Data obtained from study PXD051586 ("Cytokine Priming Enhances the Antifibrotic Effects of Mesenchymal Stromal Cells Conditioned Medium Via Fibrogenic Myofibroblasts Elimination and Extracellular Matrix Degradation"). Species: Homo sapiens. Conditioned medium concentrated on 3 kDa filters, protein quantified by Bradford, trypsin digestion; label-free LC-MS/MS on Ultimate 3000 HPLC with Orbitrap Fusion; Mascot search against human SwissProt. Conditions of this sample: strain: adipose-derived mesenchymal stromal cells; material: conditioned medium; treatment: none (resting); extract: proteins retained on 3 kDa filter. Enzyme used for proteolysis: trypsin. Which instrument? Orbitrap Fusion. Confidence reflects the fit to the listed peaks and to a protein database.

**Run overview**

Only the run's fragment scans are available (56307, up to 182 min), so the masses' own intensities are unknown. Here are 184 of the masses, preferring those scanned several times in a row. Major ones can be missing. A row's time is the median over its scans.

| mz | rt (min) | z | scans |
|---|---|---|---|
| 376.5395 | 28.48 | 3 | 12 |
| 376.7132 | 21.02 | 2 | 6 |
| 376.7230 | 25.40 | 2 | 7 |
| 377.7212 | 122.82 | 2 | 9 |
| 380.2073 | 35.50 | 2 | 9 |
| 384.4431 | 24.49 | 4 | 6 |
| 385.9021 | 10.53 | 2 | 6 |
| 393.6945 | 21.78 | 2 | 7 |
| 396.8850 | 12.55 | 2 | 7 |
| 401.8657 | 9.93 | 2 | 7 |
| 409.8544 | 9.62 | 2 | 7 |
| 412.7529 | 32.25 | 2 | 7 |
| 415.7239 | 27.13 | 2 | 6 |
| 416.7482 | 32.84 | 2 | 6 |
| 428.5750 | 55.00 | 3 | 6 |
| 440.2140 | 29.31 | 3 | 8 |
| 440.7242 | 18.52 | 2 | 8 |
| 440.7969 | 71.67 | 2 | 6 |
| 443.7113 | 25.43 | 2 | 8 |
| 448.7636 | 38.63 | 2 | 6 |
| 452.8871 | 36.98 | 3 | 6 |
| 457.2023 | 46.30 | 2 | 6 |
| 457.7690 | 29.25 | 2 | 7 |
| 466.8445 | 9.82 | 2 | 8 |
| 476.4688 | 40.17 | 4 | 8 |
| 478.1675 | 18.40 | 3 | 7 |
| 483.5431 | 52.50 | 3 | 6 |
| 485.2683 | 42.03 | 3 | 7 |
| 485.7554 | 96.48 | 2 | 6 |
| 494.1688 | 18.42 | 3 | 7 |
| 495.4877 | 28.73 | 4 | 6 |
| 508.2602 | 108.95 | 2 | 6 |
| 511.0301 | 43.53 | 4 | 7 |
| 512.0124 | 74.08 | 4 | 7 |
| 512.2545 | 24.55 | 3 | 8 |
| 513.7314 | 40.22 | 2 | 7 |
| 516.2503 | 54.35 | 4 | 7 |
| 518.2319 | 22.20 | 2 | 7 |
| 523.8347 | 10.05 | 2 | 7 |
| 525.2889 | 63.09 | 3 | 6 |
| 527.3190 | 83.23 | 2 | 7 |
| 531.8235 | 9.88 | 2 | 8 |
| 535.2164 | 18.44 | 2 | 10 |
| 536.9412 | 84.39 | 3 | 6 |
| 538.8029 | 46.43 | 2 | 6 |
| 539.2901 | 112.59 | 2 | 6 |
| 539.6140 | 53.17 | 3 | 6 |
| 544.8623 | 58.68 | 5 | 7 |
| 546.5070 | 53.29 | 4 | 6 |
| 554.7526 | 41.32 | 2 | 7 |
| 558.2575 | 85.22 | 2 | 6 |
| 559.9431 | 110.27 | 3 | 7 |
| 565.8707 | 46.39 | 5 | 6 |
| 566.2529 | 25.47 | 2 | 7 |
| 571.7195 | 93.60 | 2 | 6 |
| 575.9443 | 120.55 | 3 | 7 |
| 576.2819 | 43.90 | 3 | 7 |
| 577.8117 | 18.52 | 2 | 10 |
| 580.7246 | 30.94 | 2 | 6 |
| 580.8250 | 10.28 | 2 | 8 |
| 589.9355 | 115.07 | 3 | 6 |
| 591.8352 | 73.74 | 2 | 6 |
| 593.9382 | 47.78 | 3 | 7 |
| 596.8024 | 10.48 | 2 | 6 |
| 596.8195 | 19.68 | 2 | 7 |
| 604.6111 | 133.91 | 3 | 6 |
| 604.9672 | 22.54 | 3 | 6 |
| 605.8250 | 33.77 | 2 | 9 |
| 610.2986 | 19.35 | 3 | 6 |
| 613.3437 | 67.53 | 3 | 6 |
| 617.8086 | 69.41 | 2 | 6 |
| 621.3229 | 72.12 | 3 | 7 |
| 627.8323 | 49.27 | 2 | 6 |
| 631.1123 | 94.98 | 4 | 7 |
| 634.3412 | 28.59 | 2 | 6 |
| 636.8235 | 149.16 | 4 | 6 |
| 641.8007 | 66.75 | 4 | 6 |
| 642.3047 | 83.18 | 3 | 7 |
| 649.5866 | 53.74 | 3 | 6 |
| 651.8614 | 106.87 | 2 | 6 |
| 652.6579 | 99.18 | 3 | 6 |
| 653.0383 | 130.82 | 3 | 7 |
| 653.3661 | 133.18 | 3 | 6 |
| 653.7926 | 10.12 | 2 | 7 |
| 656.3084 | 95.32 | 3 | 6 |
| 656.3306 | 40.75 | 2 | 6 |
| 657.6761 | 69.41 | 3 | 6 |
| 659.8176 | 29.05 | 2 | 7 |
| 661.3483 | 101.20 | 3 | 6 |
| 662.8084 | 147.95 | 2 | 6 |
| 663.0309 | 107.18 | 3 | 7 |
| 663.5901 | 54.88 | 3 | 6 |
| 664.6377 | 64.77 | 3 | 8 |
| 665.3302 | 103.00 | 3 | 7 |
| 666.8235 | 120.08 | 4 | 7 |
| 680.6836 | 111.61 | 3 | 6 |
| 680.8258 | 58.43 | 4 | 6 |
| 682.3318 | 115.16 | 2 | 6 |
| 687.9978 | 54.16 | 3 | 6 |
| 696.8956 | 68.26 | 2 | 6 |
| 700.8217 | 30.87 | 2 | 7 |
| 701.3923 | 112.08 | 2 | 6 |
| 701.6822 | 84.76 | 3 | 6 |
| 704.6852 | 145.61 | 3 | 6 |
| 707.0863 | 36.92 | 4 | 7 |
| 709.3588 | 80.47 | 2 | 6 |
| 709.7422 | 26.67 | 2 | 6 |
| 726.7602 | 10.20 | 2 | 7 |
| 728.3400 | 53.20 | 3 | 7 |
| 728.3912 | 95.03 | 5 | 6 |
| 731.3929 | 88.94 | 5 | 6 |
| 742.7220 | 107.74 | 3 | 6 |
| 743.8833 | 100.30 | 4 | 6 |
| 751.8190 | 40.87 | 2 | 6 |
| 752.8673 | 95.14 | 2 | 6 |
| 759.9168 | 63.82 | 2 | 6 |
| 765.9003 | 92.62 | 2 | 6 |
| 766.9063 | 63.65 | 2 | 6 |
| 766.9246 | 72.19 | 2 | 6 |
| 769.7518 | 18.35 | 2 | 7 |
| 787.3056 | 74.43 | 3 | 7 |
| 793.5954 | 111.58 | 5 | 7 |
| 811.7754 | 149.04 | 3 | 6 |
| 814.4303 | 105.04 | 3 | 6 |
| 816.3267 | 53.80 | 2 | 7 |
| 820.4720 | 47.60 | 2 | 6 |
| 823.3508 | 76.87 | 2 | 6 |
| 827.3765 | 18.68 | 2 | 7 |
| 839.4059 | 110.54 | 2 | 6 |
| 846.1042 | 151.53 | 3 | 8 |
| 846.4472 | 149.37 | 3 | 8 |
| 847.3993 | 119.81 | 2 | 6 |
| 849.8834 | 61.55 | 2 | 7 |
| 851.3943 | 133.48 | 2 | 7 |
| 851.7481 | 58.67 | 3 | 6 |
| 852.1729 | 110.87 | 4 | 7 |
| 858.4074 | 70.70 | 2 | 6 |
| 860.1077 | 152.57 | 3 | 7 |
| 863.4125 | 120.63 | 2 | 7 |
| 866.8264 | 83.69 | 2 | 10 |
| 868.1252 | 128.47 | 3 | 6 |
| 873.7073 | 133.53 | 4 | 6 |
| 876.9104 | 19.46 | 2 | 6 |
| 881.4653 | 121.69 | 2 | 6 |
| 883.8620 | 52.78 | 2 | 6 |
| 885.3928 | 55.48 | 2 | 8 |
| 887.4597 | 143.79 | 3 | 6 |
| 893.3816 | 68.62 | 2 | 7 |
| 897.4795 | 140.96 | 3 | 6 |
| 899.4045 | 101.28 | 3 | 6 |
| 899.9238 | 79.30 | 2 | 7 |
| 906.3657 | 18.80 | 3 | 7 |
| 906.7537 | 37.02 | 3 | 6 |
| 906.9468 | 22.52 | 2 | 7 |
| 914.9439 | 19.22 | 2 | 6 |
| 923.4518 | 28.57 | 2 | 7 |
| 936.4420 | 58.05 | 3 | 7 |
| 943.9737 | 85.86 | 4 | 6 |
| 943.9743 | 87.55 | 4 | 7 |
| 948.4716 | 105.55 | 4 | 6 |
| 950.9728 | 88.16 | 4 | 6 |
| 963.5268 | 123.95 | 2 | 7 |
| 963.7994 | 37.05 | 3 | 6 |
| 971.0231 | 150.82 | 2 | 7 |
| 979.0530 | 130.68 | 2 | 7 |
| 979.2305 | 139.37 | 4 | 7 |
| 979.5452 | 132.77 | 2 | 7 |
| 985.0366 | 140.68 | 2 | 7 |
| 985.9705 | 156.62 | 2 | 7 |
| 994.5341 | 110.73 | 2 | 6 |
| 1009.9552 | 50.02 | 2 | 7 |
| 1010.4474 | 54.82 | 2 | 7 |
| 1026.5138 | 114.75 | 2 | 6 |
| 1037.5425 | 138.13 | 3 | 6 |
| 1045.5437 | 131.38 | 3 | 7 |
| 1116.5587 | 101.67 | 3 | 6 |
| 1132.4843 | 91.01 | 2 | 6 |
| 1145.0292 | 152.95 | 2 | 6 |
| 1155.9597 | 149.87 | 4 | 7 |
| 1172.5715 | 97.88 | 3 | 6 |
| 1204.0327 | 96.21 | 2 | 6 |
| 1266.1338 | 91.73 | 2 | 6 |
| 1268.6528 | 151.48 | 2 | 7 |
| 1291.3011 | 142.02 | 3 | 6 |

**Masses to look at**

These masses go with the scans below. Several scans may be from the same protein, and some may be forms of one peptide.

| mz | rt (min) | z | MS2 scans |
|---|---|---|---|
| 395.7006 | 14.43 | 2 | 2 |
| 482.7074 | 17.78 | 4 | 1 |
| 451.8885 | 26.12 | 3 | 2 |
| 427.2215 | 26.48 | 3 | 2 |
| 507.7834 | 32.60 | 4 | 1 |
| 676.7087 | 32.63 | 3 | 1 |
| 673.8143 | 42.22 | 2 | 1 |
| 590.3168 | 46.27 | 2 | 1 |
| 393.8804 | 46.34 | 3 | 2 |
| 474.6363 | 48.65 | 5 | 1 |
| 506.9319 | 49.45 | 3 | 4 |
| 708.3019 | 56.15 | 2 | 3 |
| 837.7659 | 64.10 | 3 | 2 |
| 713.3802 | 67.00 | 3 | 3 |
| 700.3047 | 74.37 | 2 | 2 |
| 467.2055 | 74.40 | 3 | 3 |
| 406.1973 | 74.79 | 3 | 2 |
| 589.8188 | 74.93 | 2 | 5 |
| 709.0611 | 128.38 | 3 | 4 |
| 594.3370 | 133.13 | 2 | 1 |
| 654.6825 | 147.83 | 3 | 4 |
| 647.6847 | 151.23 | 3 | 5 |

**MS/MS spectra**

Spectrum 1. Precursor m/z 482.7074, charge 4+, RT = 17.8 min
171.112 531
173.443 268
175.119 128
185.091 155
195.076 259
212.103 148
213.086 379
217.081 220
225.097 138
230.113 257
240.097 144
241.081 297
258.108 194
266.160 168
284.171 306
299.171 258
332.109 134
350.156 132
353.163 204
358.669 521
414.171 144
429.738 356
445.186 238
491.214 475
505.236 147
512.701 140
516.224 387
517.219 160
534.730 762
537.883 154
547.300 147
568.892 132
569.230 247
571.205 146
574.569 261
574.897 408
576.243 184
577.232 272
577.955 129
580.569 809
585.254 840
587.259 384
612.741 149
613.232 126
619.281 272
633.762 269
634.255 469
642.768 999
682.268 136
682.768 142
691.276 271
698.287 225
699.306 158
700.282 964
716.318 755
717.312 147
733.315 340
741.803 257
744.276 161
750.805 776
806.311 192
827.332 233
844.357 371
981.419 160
What each peak is: y2+ +HK = 284.17, y3+ +C[Carboxymethyl] = 445.19, y4+ +A = 516.22, y5+ +A = 587.26, y7+ +QE = 844.36, y8+ +H = 981.42, y8++ = 491.21, y9++ +S = 534.73, y10++ +T = 585.25, y11++ +D = 642.77, y12++ +D = 700.28, y13++ +T = 750.81, b2+ +AV = 171.11, b3+ +Q = 299.17, y2-H2O+ = 266.16, y6-H2O+ = 698.29, y7-NH3+ = 827.33, y7-NH3++ = 414.17, y10-H2O++ = 576.24, y11-H2O++ = 633.76, y11-NH3++ = 634.26, y12-H2O++ = 691.28, y13-H2O++ = 741.80, b14-H2O++ = 733.32, int(TD) = 217.08, int(SH) = 225.10, int(QE-CO) = 230.11, int(QE-H2O) = 240.10, int(QE) = 258.11, int(TDD) = 332.11
Sequence: AVQETDDTSHQEAAC[Carboxymethyl]HK
ID confidence: 99%
From: Alpha-1-antiproteinase (SERPINA1, P34955, Bos taurus), a common contaminant

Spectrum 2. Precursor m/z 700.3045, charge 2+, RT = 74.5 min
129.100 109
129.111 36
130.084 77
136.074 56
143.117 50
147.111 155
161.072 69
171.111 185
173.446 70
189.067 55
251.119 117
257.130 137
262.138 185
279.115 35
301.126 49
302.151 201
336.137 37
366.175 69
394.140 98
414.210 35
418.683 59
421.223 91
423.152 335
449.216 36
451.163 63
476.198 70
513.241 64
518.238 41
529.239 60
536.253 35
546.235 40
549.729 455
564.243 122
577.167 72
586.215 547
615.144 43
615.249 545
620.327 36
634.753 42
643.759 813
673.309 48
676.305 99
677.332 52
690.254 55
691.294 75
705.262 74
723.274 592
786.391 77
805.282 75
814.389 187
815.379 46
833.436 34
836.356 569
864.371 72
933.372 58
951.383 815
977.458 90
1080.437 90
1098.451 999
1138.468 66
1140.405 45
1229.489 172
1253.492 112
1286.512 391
What each peak is: y1+ +K = 147.11, y2+ +D = 262.14, y3+ +C[Carboxymethyl] = 423.15, y4+ +Y = 586.22, y5+ +H = 723.27, y6+ +L = 836.36, y6++ = 418.68, y7+ +D = 951.38, y7++ = 476.20, y8+ +F = 1098.45, y8++ = 549.73, y9+ +M = 1229.49, y9++ = 615.25, y10+ +G = 1286.51, y10++ = 643.76, b2+ +LG = 171.11, b3+ +M = 302.15, b4+ +F = 449.22, b5+ +D = 564.24, b6+ +L = 677.33, b7+ +H = 814.39, b8+ +Y = 977.46, b9+ +C[Carboxymethyl] = 1138.47, b10+ +D = 1253.49, y1-H2O+ = 129.10, y1-NH3+ = 130.08, y5-H2O+ = 705.26, y7-H2O+ = 933.37, y8-H2O+ = 1080.44, y10-H2O++ = 634.75, b5-H2O+ = 546.24, a2+ = 143.12, a4+ = 421.22, a5+ = 536.25, a7+ = 786.39, precursor-H2O++ = 691.29, int(GM-CO) = 161.07, int(GM) = 189.07, int(MF-CO) = 251.12, int(MF) = 279.12, int(HY) = 301.13, int(GMF) = 336.14, int(DLH) = 366.18, int(MFD) = 394.14, int(LHY) = 414.21, int(GMFD) = 451.16, int(FDLH) = 513.24, int(DLHY) = 529.24, int(HYC[Carboxymethyl]D) = 577.17, imm Y = 136.07
Sequence: LGMFDLHYC[Carboxymethyl]DK
ID confidence: 99%
From: Alpha-1-antiproteinase (SERPINA1, P34955, Bos taurus), a common contaminant

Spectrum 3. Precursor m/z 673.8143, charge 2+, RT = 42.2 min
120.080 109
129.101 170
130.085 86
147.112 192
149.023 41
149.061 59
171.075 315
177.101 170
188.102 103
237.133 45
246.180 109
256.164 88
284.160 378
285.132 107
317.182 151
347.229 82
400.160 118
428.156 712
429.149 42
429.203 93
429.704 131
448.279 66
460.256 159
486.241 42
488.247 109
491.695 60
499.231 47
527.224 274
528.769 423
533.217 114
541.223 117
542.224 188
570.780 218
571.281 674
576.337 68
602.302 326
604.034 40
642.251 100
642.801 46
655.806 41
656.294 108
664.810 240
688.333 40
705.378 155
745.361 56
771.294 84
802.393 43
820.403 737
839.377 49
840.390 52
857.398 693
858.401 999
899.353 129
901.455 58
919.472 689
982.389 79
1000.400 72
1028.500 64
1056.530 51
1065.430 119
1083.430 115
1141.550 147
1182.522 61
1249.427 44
What each peak is: y1+ +K = 147.11, y2+ +V = 246.18, y3+ +T = 347.23, y4+ +T = 448.28, y5+ +Q = 576.34, y6+ +E = 705.38, y7+ +D = 820.40, y8+ +V = 919.47, y9+ +H = 1056.53, y9++ = 528.77, y10++ +F = 602.30, b3+ +[Formyl]-DFH = 428.16, b4+ +V = 527.22, b5+ +D = 642.25, b6+ +E = 771.29, b7+ +Q = 899.35, b8+ +T = 1000.40, y1-H2O+ = 129.10, y1-NH3+ = 130.09, y7-H2O+ = 802.39, y8-H2O+ = 901.46, b8-H2O+ = 982.39, b8-H2O++ = 491.70, b9-H2O+ = 1083.43, b9-H2O++ = 542.22, a3+ = 400.16, a4+ = 499.23, precursor-H2O++ = 664.81, int(HV) = 237.13, int(FH) = 285.13, imm F = 120.08
Sequence: [Formyl]-DFHVDEQTTVK
ID confidence: 85%
Other candidates: something else (15%)
From: Alpha-1-antiproteinase (SERPINA1, P34955, Bos taurus), a common contaminant

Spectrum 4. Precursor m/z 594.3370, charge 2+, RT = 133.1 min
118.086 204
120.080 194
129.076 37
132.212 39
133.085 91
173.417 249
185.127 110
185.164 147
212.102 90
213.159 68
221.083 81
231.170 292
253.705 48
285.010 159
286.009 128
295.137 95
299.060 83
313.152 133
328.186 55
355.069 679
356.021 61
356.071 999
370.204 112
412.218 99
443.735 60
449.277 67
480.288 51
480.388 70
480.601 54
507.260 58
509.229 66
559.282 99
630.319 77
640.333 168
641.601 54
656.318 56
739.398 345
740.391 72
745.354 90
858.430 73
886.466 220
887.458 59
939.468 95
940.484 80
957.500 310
What each peak is: y1+ +V = 118.09, y2+ +L = 231.17, y4+ +FA = 449.28, b2+ +VL = 213.16, b3+ +D = 328.19, b6+ +PNT = 640.33, b7+ +V = 739.40, b8+ +F = 886.47, b9+ +A = 957.50, b9-NH3+ = 940.48, a2+ = 185.16, int(PNT) = 313.15, int(PNTV) = 412.22, int(PNTVFA) = 630.32, imm F = 120.08
Sequence: VLDPNTVFALV
ID confidence: 99%
From: Alpha-1-antiproteinase (SERPINA1, P34955, Bos taurus), a common contaminant

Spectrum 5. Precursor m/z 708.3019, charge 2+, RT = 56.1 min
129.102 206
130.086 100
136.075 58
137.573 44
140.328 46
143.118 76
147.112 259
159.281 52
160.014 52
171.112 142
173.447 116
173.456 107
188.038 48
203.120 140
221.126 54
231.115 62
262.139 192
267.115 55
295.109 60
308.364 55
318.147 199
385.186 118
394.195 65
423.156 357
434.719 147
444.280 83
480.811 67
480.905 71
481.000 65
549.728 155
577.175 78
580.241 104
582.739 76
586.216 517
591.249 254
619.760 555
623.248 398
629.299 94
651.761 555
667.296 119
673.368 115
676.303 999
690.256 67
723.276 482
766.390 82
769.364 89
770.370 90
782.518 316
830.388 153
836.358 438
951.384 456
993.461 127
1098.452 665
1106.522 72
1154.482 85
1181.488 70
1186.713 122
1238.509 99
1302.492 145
Relative to scan 2, this peptide measures about 15.99 Da heavier. Recurring here: that scan's y2+, y3+, y4+, y5+, y6+, y7+, y8+ and y8++. Shifted by that mass, divided by the ion's charge: that scan's b3+ to 318.15, b5+ to 580.24, b7+ to 830.39, y9++ to 623.25, y10++ to 651.76.
What each peak is: y1+ +K = 147.11, y2+ +D = 262.14, y3+ +C[Carboxymethyl] = 423.16, y4+ +Y = 586.22, y5+ +H = 723.28, y6+ +L = 836.36, y7+ +D = 951.38, y8+ +F = 1098.45, y8++ = 549.73, y9++ +M[Oxidation] = 623.25, y10++ +G = 651.76, b2+ +LG = 171.11, b3+ +M[Oxidation] = 318.15, b5+ +FD = 580.24, b7+ +LH = 830.39, y1-H2O+ = 129.10, y1-NH3+ = 130.09, y9-CH4SO+ = 1181.49, y9-CH4SO++ = 591.25, y10-CH4SO+ = 1238.51, y10-CH4SO++ = 619.76, b7-CH4SO+ = 766.39, a2+ = 143.12, precursor-CH4SO++ = 676.30, int(M[Oxidation]F-CO) = 267.12, int(M[Oxidation]F) = 295.11, imm Y = 136.08
Sequence: LGM[Oxidation]FDLHYC[Carboxymethyl]DK
ID confidence: 99%
From: Alpha-1-antiproteinase (SERPINA1, P34955, Bos taurus), a common contaminant

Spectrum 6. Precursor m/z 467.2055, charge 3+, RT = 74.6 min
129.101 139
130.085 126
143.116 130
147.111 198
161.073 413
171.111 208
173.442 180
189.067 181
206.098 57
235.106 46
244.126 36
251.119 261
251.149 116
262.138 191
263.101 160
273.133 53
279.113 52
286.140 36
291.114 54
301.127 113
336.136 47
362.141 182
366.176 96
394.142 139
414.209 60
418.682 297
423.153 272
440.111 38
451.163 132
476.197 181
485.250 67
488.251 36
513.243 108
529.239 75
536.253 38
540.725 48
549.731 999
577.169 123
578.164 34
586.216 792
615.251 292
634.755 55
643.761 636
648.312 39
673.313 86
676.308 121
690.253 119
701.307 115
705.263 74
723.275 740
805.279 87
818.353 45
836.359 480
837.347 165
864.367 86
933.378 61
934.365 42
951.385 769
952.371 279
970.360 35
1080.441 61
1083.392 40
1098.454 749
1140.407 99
Same neutral mass as scan 2, in a different charge state and at about the same time. Shared peaks include scan 2's y6+, y6++, y7+, y7++, y8+, y8++, y9++ and y10++.
What each peak is: y1+ +K = 147.11, y2+ +D = 262.14, y3+ +C[Carboxymethyl] = 423.15, y4+ +Y = 586.22, y5+ +H = 723.28, y5++ = 362.14, y6+ +L = 836.36, y6++ = 418.68, y7+ +D = 951.39, y7++ = 476.20, y8+ +F = 1098.45, y8++ = 549.73, y9++ +M = 615.25, y10++ +G = 643.76, b2+ +LG = 171.11, y1-H2O+ = 129.10, y1-NH3+ = 130.09, y2-H2O+ = 244.13, y5-H2O+ = 705.26, y6-H2O+ = 818.35, y7-H2O+ = 933.38, y7-NH3+ = 934.37, y8-H2O+ = 1080.44, y8-H2O++ = 540.73, y10-H2O++ = 634.76, a2+ = 143.12, int(GM-CO) = 161.07, int(GM) = 189.07, int(FD-CO) = 235.11, int(MF-CO) = 251.12, int(LH) = 251.15, int(FD) = 263.10, int(HY-CO) = 273.13, int(MF) = 279.11, int(HY) = 301.13, int(GMF) = 336.14, int(DLH) = 366.18, int(MFD) = 394.14, int(LHY) = 414.21, int(YC[Carboxymethyl]D) = 440.11, int(GMFD) = 451.16, int(FDLH) = 513.24, int(DLHY) = 529.24, int(HYC[Carboxymethyl]D) = 577.17
Sequence: LGMFDLHYC[Carboxymethyl]DK
ID confidence: 99%
From: Alpha-1-antiproteinase (SERPINA1, P34955, Bos taurus), a common contaminant

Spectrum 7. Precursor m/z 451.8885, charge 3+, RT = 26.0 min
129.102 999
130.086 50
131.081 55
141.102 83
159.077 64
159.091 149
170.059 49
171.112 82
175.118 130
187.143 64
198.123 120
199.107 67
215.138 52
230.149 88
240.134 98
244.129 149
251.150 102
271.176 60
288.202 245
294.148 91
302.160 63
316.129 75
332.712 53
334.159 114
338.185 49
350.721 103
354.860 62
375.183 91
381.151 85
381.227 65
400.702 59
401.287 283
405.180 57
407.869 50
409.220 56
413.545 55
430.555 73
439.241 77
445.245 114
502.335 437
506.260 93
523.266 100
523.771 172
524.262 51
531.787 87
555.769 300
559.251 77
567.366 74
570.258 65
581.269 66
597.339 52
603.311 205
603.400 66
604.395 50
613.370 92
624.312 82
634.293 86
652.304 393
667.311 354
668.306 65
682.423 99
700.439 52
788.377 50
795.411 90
What each peak is: y2+ +M[Oxidation]K = 294.15, y4+ +FE = 570.26, y5+ +P = 667.31, y5++ = 334.16, y6+ +K = 795.41, y8++ +WE = 555.77, b2+ +GK[Carboxymethyl] = 244.13, b4+ +WE = 559.25, y1-H2O+ = 129.10, y1-NH3+ = 130.09, y2-CH4SO+ = 230.15, y3-H2O+ = 405.18, y4-CH4SO+ = 506.26, y5-CH4SO+ = 603.31, y5-CH4SO++ = 302.16, y8-CH4SO++ = 523.77, precursor-CH4SO+++ = 430.56, imm W = 159.09
Sequence: GK[Carboxymethyl]WEKPFEM[Oxidation]K
ID confidence: 75%
Other candidates: something else (25%)
From: Alpha-1-antiproteinase (SERPINA1, P34955, Bos taurus), a common contaminant, if the peptide is right

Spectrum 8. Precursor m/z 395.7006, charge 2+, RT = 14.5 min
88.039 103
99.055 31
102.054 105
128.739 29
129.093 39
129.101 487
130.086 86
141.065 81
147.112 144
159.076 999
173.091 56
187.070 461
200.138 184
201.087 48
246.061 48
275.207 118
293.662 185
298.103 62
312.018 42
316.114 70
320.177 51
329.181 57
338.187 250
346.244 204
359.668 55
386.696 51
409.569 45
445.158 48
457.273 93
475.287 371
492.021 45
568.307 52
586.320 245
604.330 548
What each peak is: y1+ +K = 147.11, y2+ +K = 275.21, y3+ +A = 346.24, y4+ +E = 475.29, y5+ +E = 604.33, y6++ +A = 338.19, b2+ +DA = 187.07, b3+ +E = 316.11, b4+ +E = 445.16, y1-H2O+ = 129.10, y1-NH3+ = 130.09, y4-H2O+ = 457.27, y5-H2O+ = 586.32, y5-H2O++ = 293.66, y6-H2O++ = 329.18, b3-H2O+ = 298.10, a1+ = 88.04, a2+ = 159.08, precursor-H2O++ = 386.70, int(AE-CO) = 173.09, int(AK) = 200.14, int(AE) = 201.09, imm E = 102.05
Sequence: DAEEAKK
ID confidence: 99%
From: Alpha-1-antiproteinase (SERPINA1, P34955, Bos taurus), a common contaminant

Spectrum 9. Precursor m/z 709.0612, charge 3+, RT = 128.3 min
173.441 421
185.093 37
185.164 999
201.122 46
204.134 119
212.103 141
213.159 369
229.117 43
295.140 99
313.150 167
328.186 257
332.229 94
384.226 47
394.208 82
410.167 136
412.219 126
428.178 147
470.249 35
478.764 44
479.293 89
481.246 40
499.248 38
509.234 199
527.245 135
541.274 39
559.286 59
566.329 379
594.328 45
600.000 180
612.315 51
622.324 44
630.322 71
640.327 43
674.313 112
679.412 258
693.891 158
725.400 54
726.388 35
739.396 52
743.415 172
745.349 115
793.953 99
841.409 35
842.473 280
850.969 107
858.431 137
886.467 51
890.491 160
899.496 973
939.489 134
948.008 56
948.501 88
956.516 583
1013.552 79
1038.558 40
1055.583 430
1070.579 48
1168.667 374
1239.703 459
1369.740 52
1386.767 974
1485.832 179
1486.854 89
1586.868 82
Compared with scan 4, this peptide measures about 937.50 Da heavier. Recurring here: that scan's b2+, b3+, b6+, b7+ and b8+. Moved by the same mass: scan 4's y1+ to 1055.58 (y9+ here), y2+ to 1168.67 (y10+ here), y4+ to 1386.77 (y12+ here).
What each peak is: y2+ +GK = 204.13, y3+ +K = 332.23, y4+ +F = 479.29, y5+ +S = 566.33, y6+ +I = 679.41, y7+ +Y = 842.47, y8+ +N = 956.52, y8++ = 478.76, y9+ +V = 1055.58, y10+ +L = 1168.67, y11+ +A = 1239.70, y12+ +F = 1386.77, y12++ = 693.89, y13+ +V = 1485.83, y13++ = 743.42, y14++ +T = 793.95, y15++ +N = 850.97, y16++ +P = 899.50, y16+++ = 600.00, y18++ +LD = 1013.55, b2+ +VL = 213.16, b3+ +D = 328.19, b6+ +PNT = 640.33, b7+ +V = 739.40, b8+ +F = 886.47, b10+ +AL = 1070.58, y8-NH3++ = 470.25, y9-NH3+ = 1038.56, y12-NH3+ = 1369.74, y16-H2O++ = 890.49, y17-H2O++ = 948.01, y17-NH3++ = 948.50, b6-H2O+ = 622.32, b9-H2O+ = 939.49, a2+ = 185.16, int(TV) = 201.12, int(PN) = 212.10, int(LD) = 229.12, int(PNT-H2O) = 295.14, int(PNT) = 313.15, int(PNTV) = 412.22, int(DPNT) = 428.18, int(PNTVF) = 559.29, int(PNTVFA) = 630.32
Sequence: VLDPNTVFALVNYISFKGK
ID confidence: 99%
From: Alpha-1-antiproteinase (SERPINA1, P34955, Bos taurus), a common contaminant

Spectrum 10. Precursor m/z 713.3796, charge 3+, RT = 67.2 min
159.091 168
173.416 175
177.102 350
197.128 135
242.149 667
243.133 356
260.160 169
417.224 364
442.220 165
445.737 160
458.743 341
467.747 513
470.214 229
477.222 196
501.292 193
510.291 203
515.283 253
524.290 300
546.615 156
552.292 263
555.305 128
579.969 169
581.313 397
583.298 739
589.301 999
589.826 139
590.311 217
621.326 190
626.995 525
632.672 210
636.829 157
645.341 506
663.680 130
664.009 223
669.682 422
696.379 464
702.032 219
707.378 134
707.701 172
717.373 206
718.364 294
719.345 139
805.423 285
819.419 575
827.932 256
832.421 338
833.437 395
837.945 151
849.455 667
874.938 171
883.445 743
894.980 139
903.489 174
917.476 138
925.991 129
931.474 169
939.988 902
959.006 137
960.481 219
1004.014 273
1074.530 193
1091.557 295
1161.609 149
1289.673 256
What each peak is: y2+ +QL = 260.16, y7+ = 849.46, y9+ +NQ = 1091.56, y15++ = 903.49, b4+ = 470.21, b5+ +L = 583.30, b6+ +L = 696.38, b7+ +H = 833.44, b7++ = 417.22, b8++ +T = 467.75, b9++ +L = 524.29, b10+ +N = 1161.61, b10++ = 581.31, b11+ +Q = 1289.67, b11++ = 645.34, b14++ +PNH = 819.42, b15++ +Q = 883.45, b16++ +L = 939.99, b17++ +Q = 1004.01, y2-H2O+ = 242.15, y2-NH3+ = 243.13, y8-NH3+ = 960.48, y9-NH3+ = 1074.53, y15-NH3++ = 894.98, y16-NH3++ = 959.01, b8-H2O++ = 458.74, b9-H2O++ = 515.28, b11-NH3++ = 636.83, b15-NH3++ = 874.94, b16-NH3++ = 931.47, a2+ = 177.10, a4+ = 442.22, a5+ = 555.31, precursor-H2O+++ = 707.38, precursor-NH3+++ = 707.70, int(QPNH) = 477.22, int(HLLH) = 501.29, int(PNHQLQ) = 718.36
Sequence: GFQHLLHTLNQPNHQLQL
ID confidence: 99%
From: Alpha-1-antiproteinase (SERPINA1, P34955, Bos taurus), a common contaminant

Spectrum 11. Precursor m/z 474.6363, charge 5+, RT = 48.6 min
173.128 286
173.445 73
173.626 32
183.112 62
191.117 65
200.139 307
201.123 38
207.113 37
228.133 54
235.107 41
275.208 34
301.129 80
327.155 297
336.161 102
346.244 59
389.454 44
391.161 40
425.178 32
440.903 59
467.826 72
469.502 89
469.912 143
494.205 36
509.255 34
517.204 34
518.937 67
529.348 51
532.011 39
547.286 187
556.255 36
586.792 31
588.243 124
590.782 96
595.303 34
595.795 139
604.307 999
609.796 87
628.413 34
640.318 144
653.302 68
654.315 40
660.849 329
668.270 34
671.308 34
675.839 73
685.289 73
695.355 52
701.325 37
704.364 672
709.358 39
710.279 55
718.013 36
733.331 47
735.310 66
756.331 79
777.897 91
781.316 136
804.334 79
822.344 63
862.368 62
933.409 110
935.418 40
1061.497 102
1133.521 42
What each peak is: y2+ +KK = 275.21, y3+ +A = 346.24, y3++ = 173.63, y9++ = 547.29, y10++ +N = 604.31, y11++ +I = 660.85, y11+++ = 440.90, y12++ +S = 704.36, y12+++ = 469.91, y13++ +F = 777.90, y13+++ = 518.94, b2+ +NL = 228.13, y10-H2O++ = 595.30, y10-NH3++ = 595.80, y12-H2O++ = 695.36, a2+ = 200.14, int(SI-CO) = 173.13, int(SI-H2O) = 183.11, int(SI) = 201.12, int(FS-CO) = 207.11, int(FS) = 235.11, int(YH) = 301.13, int(HSEA) = 425.18, int(YHSE) = 517.20
Sequence: NLYHSEAFSINFRDAEEAKK
ID confidence: 90%
From: Alpha-1-antiproteinase (SERPINA1, P34955, Bos taurus), a common contaminant

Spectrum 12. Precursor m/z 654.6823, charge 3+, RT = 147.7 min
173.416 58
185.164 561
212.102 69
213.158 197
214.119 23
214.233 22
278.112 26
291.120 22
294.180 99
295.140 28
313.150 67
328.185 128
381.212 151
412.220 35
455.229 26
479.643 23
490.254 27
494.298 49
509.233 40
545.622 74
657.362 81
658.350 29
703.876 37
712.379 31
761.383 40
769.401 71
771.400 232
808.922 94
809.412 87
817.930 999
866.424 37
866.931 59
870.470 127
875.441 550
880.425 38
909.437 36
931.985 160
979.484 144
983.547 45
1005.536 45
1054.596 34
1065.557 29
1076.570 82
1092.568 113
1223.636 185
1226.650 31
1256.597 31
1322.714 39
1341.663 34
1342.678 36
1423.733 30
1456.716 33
What each peak is: no assignments
Sequence: unidentified

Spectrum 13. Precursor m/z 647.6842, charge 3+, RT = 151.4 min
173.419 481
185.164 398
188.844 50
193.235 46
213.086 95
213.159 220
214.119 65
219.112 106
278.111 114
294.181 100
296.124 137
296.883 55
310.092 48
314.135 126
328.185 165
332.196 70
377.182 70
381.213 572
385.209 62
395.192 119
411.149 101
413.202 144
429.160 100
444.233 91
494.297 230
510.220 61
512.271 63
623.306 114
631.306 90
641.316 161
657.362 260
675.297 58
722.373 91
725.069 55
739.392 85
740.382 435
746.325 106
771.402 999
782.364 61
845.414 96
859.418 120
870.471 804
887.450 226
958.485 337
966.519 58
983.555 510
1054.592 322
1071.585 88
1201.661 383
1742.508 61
What each peak is: y2+ +FK = 294.18, y3+ +S = 381.21, y4+ +I = 494.30, y5+ +Y = 657.36, y6+ +N = 771.40, y7+ +V = 870.47, y8+ +L = 983.56, y9+ +A = 1054.59, y10+ +F = 1201.66, b2+ +VL = 213.16, b3+ +D = 328.19, b6+ +PN[Deamidated]T = 641.32, b7+ +V = 740.38, b8+ +F = 887.45, b9+ +A = 958.49, b6-H2O+ = 623.31, b7-H2O+ = 722.37, a2+ = 185.16, int(DP) = 213.09, int(VN) = 214.12, int(FA) = 219.11, int(NY) = 278.11, int(PN[Deamidated]T-H2O) = 296.12, int(PN[Deamidated]T) = 314.14, int(FAL) = 332.20, int(VNY) = 377.18, int(PN[Deamidated]TV) = 413.20, int(DPN[Deamidated]T) = 429.16, int(PN[Deamidated]TVFA) = 631.31
Sequence: VLDPN[Deamidated]TVFALVNYISFK
ID confidence: 95%
From: Alpha-1-antiproteinase (SERPINA1, P34955, Bos taurus), a common contaminant

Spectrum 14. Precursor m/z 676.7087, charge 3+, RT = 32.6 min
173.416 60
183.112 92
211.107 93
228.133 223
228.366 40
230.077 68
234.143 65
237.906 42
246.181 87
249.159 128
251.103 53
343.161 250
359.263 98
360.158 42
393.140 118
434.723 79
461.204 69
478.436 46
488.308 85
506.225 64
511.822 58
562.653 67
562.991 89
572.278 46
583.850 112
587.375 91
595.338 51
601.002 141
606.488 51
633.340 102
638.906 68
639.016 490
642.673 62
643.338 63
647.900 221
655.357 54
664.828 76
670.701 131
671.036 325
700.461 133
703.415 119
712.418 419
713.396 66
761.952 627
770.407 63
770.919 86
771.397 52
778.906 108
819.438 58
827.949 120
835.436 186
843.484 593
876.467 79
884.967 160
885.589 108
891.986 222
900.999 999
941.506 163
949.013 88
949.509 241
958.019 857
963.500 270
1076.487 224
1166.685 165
What each peak is: y2+ +VK = 246.18, y3+ +L = 359.26, y4+ +E = 488.31, y5+ +V = 587.38, y6+ +I = 700.46, y8+ +GK = 885.59, y9++ +H = 511.82, y11+ +GS = 1166.69, y11++ = 583.85, y12++ +K = 647.90, y13++ +E = 712.42, y14++ +V = 761.95, y15++ +Y = 843.48, y16++ +D = 901.00, y16+++ = 601.00, y17++ +N = 958.02, y17+++ = 639.02, b2+ +IN = 228.13, b3+ +D = 343.16, b4+ +Y = 506.23, b10++ = 572.28, b12++ +GK = 664.83, b14++ +IV = 770.92, b15++ +E = 835.44, b16++ +L = 891.99, b17++ +V = 941.51, y13-H2O++ = 703.42, y17-H2O++ = 949.01, y17-NH3++ = 949.51, b2-NH3+ = 211.11, precursor-H2O+++ = 670.70, precursor-NH3+++ = 671.04, int(ND) = 230.08, int(NDY) = 393.14
Sequence: INDYVEKGSHGKIVELVK
ID confidence: 99%
From: Alpha-1-antiproteinase (SERPINA1, P34955, Bos taurus), a common contaminant

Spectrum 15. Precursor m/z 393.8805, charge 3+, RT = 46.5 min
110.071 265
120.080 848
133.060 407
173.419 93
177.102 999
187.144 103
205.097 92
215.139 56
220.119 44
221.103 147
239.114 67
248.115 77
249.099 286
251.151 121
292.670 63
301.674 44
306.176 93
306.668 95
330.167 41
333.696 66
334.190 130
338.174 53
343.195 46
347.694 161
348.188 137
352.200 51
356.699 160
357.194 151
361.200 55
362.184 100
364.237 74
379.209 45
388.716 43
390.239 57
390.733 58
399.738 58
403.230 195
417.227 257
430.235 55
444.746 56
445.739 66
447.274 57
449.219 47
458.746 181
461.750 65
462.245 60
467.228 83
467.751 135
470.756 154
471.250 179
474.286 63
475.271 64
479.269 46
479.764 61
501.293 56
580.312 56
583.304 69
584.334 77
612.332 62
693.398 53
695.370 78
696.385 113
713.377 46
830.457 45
Relative to scan 10, the neutral mass is about 958.50 Da lighter. Shared peaks include that scan's b5+, b6+, b7++ and b8++. Shifted by that mass: that scan's y9+ to 133.06 (y1+ here).
What each peak is: y1+ +N = 133.06, b2+ +GF = 205.10, b5+ +QHL = 583.30, b6+ +L = 696.39, b7++ +H = 417.23, b8++ +T = 467.75, y3-NH3+ = 330.17, y4-NH3+ = 467.23, y5-NH3+ = 580.31, y6-NH3+ = 693.40, y7-NH3+ = 830.46, y8-H2O++ = 479.27, y8-NH3++ = 479.76, b8-H2O++ = 458.75, a2+ = 177.10, int(TL-CO) = 187.14, int(TL) = 215.14, int(HT-H2O) = 221.10, int(HT) = 239.11, int(HL) = 251.15, int(LHT-H2O) = 334.19, int(LHT) = 352.20, int(HLL) = 364.24, int(QHL) = 379.21, int(HLLH) = 501.29, imm H = 110.07, imm F = 120.08
Sequence: GFQHLLHTLN
ID confidence: 99%
From: Alpha-1-antiproteinase (SERPINA1, P34955, Bos taurus), a common contaminant

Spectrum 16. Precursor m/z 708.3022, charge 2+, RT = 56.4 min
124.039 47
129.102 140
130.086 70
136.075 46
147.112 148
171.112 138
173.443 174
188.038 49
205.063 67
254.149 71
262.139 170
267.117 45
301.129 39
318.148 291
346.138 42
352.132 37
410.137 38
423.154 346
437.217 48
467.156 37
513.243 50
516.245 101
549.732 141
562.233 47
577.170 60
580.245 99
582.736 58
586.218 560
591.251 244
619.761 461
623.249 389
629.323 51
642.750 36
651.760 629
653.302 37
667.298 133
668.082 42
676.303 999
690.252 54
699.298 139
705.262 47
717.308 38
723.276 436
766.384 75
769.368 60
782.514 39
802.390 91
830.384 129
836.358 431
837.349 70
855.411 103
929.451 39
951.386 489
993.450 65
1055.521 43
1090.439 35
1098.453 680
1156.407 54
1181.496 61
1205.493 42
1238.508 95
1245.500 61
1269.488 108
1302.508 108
Same precursor as scan 5 and at about the same time. Recurring here: that scan's y4+, y5+, y6+, y7+, y8+, y8++, y9++ and y10++.
What each peak is: y1+ +K = 147.11, y2+ +D = 262.14, y3+ +C[Carboxymethyl] = 423.15, y4+ +Y = 586.22, y5+ +H = 723.28, y6+ +L = 836.36, y7+ +D = 951.39, y8+ +F = 1098.45, y8++ = 549.73, y9+ +M[Oxidation] = 1245.50, y9++ = 623.25, y10+ +G = 1302.51, y10++ = 651.76, b2+ +LG = 171.11, b3+ +M[Oxidation] = 318.15, b5+ +FD = 580.25, b7+ +LH = 830.38, b8+ +Y = 993.45, b10+ +C[Carboxymethyl]D = 1269.49, y1-H2O+ = 129.10, y1-NH3+ = 130.09, y5-H2O+ = 705.26, y9-CH4SO+ = 1181.50, y9-CH4SO++ = 591.25, y10-CH4SO+ = 1238.51, y10-CH4SO++ = 619.76, y10-H2O++ = 642.75, b3-CH4SO+ = 254.15, b5-CH4SO+ = 516.25, b5-H2O+ = 562.23, b7-CH4SO+ = 766.38, b8-CH4SO+ = 929.45, b10-CH4SO+ = 1205.49, a7+ = 802.39, precursor-CH4SO++ = 676.30, precursor-H2O++ = 699.30, int(GM[Oxidation]) = 205.06, int(HY) = 301.13, int(GM[Oxidation]F) = 352.13, int(M[Oxidation]FD) = 410.14, int(GM[Oxidation]FD) = 467.16, int(FDLH) = 513.24, int(HYC[Carboxymethyl]D) = 577.17, imm Y = 136.08
Sequence: LGM[Oxidation]FDLHYC[Carboxymethyl]DK
ID confidence: 99%
From: Alpha-1-antiproteinase (SERPINA1, P34955, Bos taurus), a common contaminant

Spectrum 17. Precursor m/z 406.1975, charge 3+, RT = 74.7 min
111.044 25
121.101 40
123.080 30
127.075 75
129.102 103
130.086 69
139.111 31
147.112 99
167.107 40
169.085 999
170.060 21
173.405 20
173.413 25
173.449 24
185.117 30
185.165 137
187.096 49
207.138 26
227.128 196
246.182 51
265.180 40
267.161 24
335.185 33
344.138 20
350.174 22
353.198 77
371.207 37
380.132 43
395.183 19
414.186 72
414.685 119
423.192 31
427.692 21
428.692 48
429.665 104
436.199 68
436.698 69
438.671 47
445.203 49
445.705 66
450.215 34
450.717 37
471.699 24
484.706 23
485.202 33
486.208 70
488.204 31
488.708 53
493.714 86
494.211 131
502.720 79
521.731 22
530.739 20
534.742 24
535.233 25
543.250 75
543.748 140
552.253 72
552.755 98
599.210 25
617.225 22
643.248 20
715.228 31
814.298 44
What each peak is: y1+ +K = 147.11, y2+ +V = 246.18, y7++ = 445.20, y8++ +D = 502.72, y9++ +V = 552.25, y1-H2O+ = 129.10, y1-NH3+ = 130.09, y7-H2O++ = 436.20, y7-NH3++ = 436.70, y8-H2O++ = 493.71, y8-NH3++ = 494.21, y9-H2O++ = 543.25, a2+ = 185.17, y9++ isotope = 552.76
Sequence: LVDTFLEDVK, carrying a calcium ion in place of two protons (+37.947 Da) at an undetermined site
ID confidence: 90%
From: Alpha-1-antiproteinase (SERPINA1, P34955, Bos taurus), a common contaminant

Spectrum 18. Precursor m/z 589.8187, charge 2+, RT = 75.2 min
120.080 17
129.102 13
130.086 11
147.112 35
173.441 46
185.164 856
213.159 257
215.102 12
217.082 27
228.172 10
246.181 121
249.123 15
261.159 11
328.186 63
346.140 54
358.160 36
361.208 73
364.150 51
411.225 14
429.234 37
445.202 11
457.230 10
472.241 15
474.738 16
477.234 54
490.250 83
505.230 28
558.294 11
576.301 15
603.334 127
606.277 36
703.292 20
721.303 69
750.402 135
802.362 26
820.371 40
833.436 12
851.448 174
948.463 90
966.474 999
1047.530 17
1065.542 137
What each peak is: y1+ +K = 147.11, y2+ +V = 246.18, y3+ +D = 361.21, y4+ +E = 490.25, y5+ +L = 603.33, y6+ +F = 750.40, y7+ +T = 851.45, y8+ +D = 966.47, y9+ +V = 1065.54, b2+ +LV = 213.16, b3+ +D = 328.19, b4+ +T = 429.23, b5+ +F = 576.30, y1-H2O+ = 129.10, y1-NH3+ = 130.09, y2-H2O+ = 228.17, y4-H2O+ = 472.24, y7-H2O+ = 833.44, y8-H2O+ = 948.46, y8-H2O++ = 474.74, y9-H2O+ = 1047.53, b4-H2O+ = 411.23, b5-H2O+ = 558.29, a2+ = 185.16, int(VD) = 215.10, int(DT) = 217.08, int(TF) = 249.12, int(FL) = 261.16, int(DTF-H2O) = 346.14, int(LED) = 358.16, int(DTF) = 364.15, int(LEDV) = 457.23, int(DTFL) = 477.23, int(FLED) = 505.23, imm F = 120.08
Sequence: LVDTFLEDVK
ID confidence: 99%
From: Alpha-1-antiproteinase (SERPINA1, P34955, Bos taurus), a common contaminant

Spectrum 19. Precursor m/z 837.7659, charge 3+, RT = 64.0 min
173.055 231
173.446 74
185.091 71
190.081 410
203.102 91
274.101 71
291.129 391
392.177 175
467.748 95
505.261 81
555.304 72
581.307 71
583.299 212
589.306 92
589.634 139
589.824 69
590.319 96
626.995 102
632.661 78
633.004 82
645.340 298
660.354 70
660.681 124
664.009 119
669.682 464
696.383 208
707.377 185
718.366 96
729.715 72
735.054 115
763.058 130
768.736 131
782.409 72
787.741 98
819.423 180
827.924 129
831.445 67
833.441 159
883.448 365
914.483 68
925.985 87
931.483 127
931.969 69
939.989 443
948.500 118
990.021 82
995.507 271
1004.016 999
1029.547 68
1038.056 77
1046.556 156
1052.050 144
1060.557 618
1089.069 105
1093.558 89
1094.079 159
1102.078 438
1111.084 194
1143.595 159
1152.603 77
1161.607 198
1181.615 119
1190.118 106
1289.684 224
Compared with scan 10, the neutral mass is about 373.16 Da heavier. Recurring here: that scan's b10+, b10++, b11+, b11++, b14++, b15++, b16++ and b17++.
What each peak is: y2+ +GN = 190.08, y3+ +T = 291.13, y4+ +T = 392.18, y5+ +L = 505.26, b5+ = 583.30, b6+ +L = 696.38, b7+ +H = 833.44, b8++ +T = 467.75, b10+ +LN = 1161.61, b10++ = 581.31, b11+ +Q = 1289.68, b11++ = 645.34, b14++ +PNH = 819.42, b15++ +Q = 883.45, b16++ +L = 939.99, b17++ +Q = 1004.02, b18++ +L = 1060.56, b19++ +T = 1111.08, b21++ +TG = 1190.12, y2-NH3+ = 173.06, y3-NH3+ = 274.10, b10-H2O+ = 1143.60, b16-NH3++ = 931.48, b17-NH3++ = 995.51, b18-NH3++ = 1052.05, b19-H2O++ = 1102.08, b20-H2O++ = 1152.60, b21-NH3++ = 1181.62, a5+ = 555.30, int(TT-H2O) = 185.09, int(TT) = 203.10, int(PNHQLQ) = 718.37
Sequence: GFQHLLHTLNQPNHQLQLTTGN
ID confidence: 99%
From: Alpha-1-antiproteinase (SERPINA1, P34955, Bos taurus), a common contaminant

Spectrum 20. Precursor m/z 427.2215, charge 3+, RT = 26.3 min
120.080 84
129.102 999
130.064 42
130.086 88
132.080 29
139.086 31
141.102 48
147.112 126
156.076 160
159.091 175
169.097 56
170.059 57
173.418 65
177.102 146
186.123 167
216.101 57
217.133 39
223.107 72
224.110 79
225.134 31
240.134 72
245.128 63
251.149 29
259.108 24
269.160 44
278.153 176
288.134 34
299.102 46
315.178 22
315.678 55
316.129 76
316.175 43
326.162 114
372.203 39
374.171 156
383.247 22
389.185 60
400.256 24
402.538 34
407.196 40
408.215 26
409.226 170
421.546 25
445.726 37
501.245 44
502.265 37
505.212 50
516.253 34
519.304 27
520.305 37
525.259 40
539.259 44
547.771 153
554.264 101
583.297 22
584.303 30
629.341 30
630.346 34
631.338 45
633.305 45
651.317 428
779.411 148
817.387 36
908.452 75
What each peak is: y1+ +K = 147.11, y2+ +M = 278.15, y3+ +E = 407.20, y4+ +F = 554.26, y5+ +P = 651.32, y5++ = 326.16, y6+ +K = 779.41, y7+ +E = 908.45, y8++ +W = 547.77, y9+++ +K = 408.22, b2+ +GK = 186.12, b3+ +W = 372.20, b4+ +E = 501.25, b5+ +K = 629.34, y1-H2O+ = 129.10, y1-NH3+ = 130.09, y3-H2O+ = 389.19, y5-H2O+ = 633.31, y7-H2O++ = 445.73, y8-NH3++ = 539.26, b2-NH3+ = 169.10, precursor-NH3+++ = 421.55, int(PF-CO) = 217.13, int(PF) = 245.13, int(WE-CO) = 288.13, int(WE) = 316.13, int(PFE) = 374.17, int(EKPF) = 502.27, int(PFEM) = 505.21, imm F = 120.08, imm W = 159.09
Sequence: GKWEKPFEMK
ID confidence: 99%
From: Alpha-1-antiproteinase (SERPINA1, P34955, Bos taurus), a common contaminant

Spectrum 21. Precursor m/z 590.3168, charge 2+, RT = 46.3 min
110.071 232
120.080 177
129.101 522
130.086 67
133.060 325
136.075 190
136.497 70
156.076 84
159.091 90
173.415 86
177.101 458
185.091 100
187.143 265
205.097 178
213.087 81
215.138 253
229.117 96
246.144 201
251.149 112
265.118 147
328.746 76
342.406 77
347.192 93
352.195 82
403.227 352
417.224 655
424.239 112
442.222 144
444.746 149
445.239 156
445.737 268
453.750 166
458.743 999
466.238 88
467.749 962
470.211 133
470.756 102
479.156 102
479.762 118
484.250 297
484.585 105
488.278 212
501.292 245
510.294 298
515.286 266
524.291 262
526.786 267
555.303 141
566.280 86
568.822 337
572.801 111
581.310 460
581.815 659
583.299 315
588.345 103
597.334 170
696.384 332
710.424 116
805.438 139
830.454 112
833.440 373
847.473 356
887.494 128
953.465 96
The same neutral mass as scan 15, at another charge and at about the same time. Recurring here: that scan's b2+, b5+, b6+, b7++, b8++ and y1+.
What each peak is: y1+ +N = 133.06, y2+ +L = 246.14, y3+ +T = 347.19, y4+ +H = 484.25, y5+ +L = 597.33, y6+ +L = 710.42, y7+ +H = 847.47, y7++ = 424.24, y8++ +Q = 488.28, b2+ +GF = 205.10, b4+ +QH = 470.21, b5+ +L = 583.30, b6+ +L = 696.38, b7+ +H = 833.44, b7++ = 417.22, b8++ +T = 467.75, b9++ +L = 524.29, y2-NH3+ = 229.12, y4-H2O+ = 466.24, y7-NH3+ = 830.45, y8-NH3++ = 479.76, b5-NH3+ = 566.28, b8-H2O++ = 458.74, b9-H2O++ = 515.29, a2+ = 177.10, a4+ = 442.22, a5+ = 555.30, precursor-H2O++ = 581.31, precursor-NH3++ = 581.82, int(TL-CO) = 187.14, int(TL) = 215.14, int(HL) = 251.15, int(LHT) = 352.20, int(HLLH) = 501.29, imm H = 110.07, imm F = 120.08
Sequence: GFQHLLHTLN
ID confidence: 99%
From: Alpha-1-antiproteinase (SERPINA1, P34955, Bos taurus), a common contaminant

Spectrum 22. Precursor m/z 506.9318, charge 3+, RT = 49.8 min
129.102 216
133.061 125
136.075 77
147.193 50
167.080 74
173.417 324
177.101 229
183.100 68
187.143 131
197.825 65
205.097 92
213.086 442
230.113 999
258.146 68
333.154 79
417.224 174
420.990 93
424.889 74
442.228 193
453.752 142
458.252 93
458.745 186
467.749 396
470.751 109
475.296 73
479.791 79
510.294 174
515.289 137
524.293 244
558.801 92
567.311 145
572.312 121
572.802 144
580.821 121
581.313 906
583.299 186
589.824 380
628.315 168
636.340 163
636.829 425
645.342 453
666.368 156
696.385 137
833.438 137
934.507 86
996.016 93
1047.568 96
Against scan 15, the neutral mass is about 339.15 Da heavier. Shared peaks include scan 15's b2+, b5+, b6+, b7++, b8++ and y1+.
What each peak is: y1+ +N = 133.06, y2+ +P = 230.11, b2+ +GF = 205.10, b3+ +Q = 333.15, b5+ +HL = 583.30, b6+ +L = 696.39, b7+ +H = 833.44, b7++ = 417.22, b8++ +T = 467.75, b9+ +L = 1047.57, b9++ = 524.29, b10++ +N = 581.31, b11++ +Q = 645.34, y2-NH3+ = 213.09, b8-H2O++ = 458.75, b9-H2O++ = 515.29, b10-H2O++ = 572.31, b10-NH3++ = 572.80, b11-H2O++ = 636.34, b11-NH3++ = 636.83, a2+ = 177.10
Sequence: GFQHLLHTLNQPN
ID confidence: 99%
From: Alpha-1-antiproteinase (SERPINA1, P34955, Bos taurus), a common contaminant

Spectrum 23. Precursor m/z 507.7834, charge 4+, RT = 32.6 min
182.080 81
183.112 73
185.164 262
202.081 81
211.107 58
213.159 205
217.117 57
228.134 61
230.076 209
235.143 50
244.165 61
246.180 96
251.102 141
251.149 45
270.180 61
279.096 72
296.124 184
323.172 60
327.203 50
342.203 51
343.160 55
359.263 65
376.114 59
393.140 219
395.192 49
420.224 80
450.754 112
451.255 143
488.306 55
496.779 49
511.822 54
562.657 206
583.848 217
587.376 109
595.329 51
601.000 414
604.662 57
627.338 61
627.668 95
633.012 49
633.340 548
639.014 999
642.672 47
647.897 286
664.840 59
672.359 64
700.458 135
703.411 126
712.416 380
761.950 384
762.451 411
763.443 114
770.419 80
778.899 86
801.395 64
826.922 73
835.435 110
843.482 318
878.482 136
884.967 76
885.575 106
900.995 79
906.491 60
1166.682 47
Same neutral mass as scan 14, in a different charge state and at about the same time. Shared peaks include scan 14's y11++, y12++, y13++, y14++, y15++, y16++, y16+++ and y17+++.
What each peak is: y2+ +VK = 246.18, y3+ +L = 359.26, y4+ +E = 488.31, y5+ +V = 587.38, y6+ +I = 700.46, y8+ +GK = 885.58, y9++ +H = 511.82, y11+ +GS = 1166.68, y11++ = 583.85, y12++ +K = 647.90, y13++ +E = 712.42, y14++ +V = 761.95, y15++ +Y = 843.48, y15+++ = 562.66, y16++ +D = 901.00, y16+++ = 601.00, y17+++ +N = 639.01, b2+ +IN = 228.13, b3+ +D = 343.16, b15++ = 835.44, y13-H2O++ = 703.41, b2-NH3+ = 211.11, b15-NH3++ = 826.92, int(IV-CO) = 185.16, int(ND-CO) = 202.08, int(IV) = 213.16, int(ND) = 230.08, int(DY-CO) = 251.10, int(DY) = 279.10, int(IVE) = 342.20, int(NDY) = 393.14, y14++ isotope = 762.45
Sequence: INDYVEKGSHGKIVELVK
ID confidence: 99%
From: Alpha-1-antiproteinase (SERPINA1, P34955, Bos taurus), a common contaminant

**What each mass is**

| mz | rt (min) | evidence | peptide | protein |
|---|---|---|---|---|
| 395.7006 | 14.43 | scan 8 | DAEEAKK | SERPINA1 of Bos taurus, a contaminant |
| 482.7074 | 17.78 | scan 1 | AVQETDDTSHQEAAC[Carboxymethyl]HK | SERPINA1 of Bos taurus, a contaminant |
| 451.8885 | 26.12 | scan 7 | GK[Carboxymethyl]WEKPFEM[Oxidation]K (uncertain) | SERPINA1 of Bos taurus, a contaminant, if the peptide is right |
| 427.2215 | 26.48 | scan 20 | GKWEKPFEMK | SERPINA1 of Bos taurus, a contaminant |
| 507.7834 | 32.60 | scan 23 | INDYVEKGSHGKIVELVK | SERPINA1 of Bos taurus, a contaminant |
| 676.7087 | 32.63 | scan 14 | INDYVEKGSHGKIVELVK | SERPINA1 of Bos taurus, a contaminant |
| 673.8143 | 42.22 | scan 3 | [Formyl]-DFHVDEQTTVK | SERPINA1 of Bos taurus, a contaminant |
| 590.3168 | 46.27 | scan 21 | GFQHLLHTLN | SERPINA1 of Bos taurus, a contaminant |
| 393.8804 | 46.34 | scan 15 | GFQHLLHTLN | SERPINA1 of Bos taurus, a contaminant |
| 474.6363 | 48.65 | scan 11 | NLYHSEAFSINFRDAEEAKK | SERPINA1 of Bos taurus, a contaminant |
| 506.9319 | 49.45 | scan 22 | GFQHLLHTLNQPN | SERPINA1 of Bos taurus, a contaminant |
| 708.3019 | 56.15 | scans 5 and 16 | LGM[Oxidation]FDLHYC[Carboxymethyl]DK | SERPINA1 of Bos taurus, a contaminant |
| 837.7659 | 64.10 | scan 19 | GFQHLLHTLNQPNHQLQLTTGN | SERPINA1 of Bos taurus, a contaminant |
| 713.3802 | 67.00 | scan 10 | GFQHLLHTLNQPNHQLQL | SERPINA1 of Bos taurus, a contaminant |
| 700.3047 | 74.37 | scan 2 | LGMFDLHYC[Carboxymethyl]DK | SERPINA1 of Bos taurus, a contaminant |
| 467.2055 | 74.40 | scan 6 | LGMFDLHYC[Carboxymethyl]DK | SERPINA1 of Bos taurus, a contaminant |
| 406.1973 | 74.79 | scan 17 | LVDTFLEDVK + a calcium ion in place of two protons (+37.947 Da) (site open) | SERPINA1 of Bos taurus, a contaminant |
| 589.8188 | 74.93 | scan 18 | LVDTFLEDVK | SERPINA1 of Bos taurus, a contaminant |
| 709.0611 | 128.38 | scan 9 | VLDPNTVFALVNYISFKGK | SERPINA1 of Bos taurus, a contaminant |
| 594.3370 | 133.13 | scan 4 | VLDPNTVFALV | SERPINA1 of Bos taurus, a contaminant |
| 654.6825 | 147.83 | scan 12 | unknown | - |
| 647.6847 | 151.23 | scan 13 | VLDPN[Deamidated]TVFALVNYISFK | SERPINA1 of Bos taurus, a contaminant |

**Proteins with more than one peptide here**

- Scans 1, 2, 3, 4, 5, 6, 8, 9, 10, 11, 13, 14, 15, 16, 17, 18, 19, 20, 21, 22 and 23: 15 peptides of Alpha-1-antiproteinase (SERPINA1, P34955, Bos taurus), a common contaminant. These scans cover residues 31-47, 117-138, 148-177, 179-223, 229-239 and 246-256 of its 416 residues. Scan 7 may belong here too.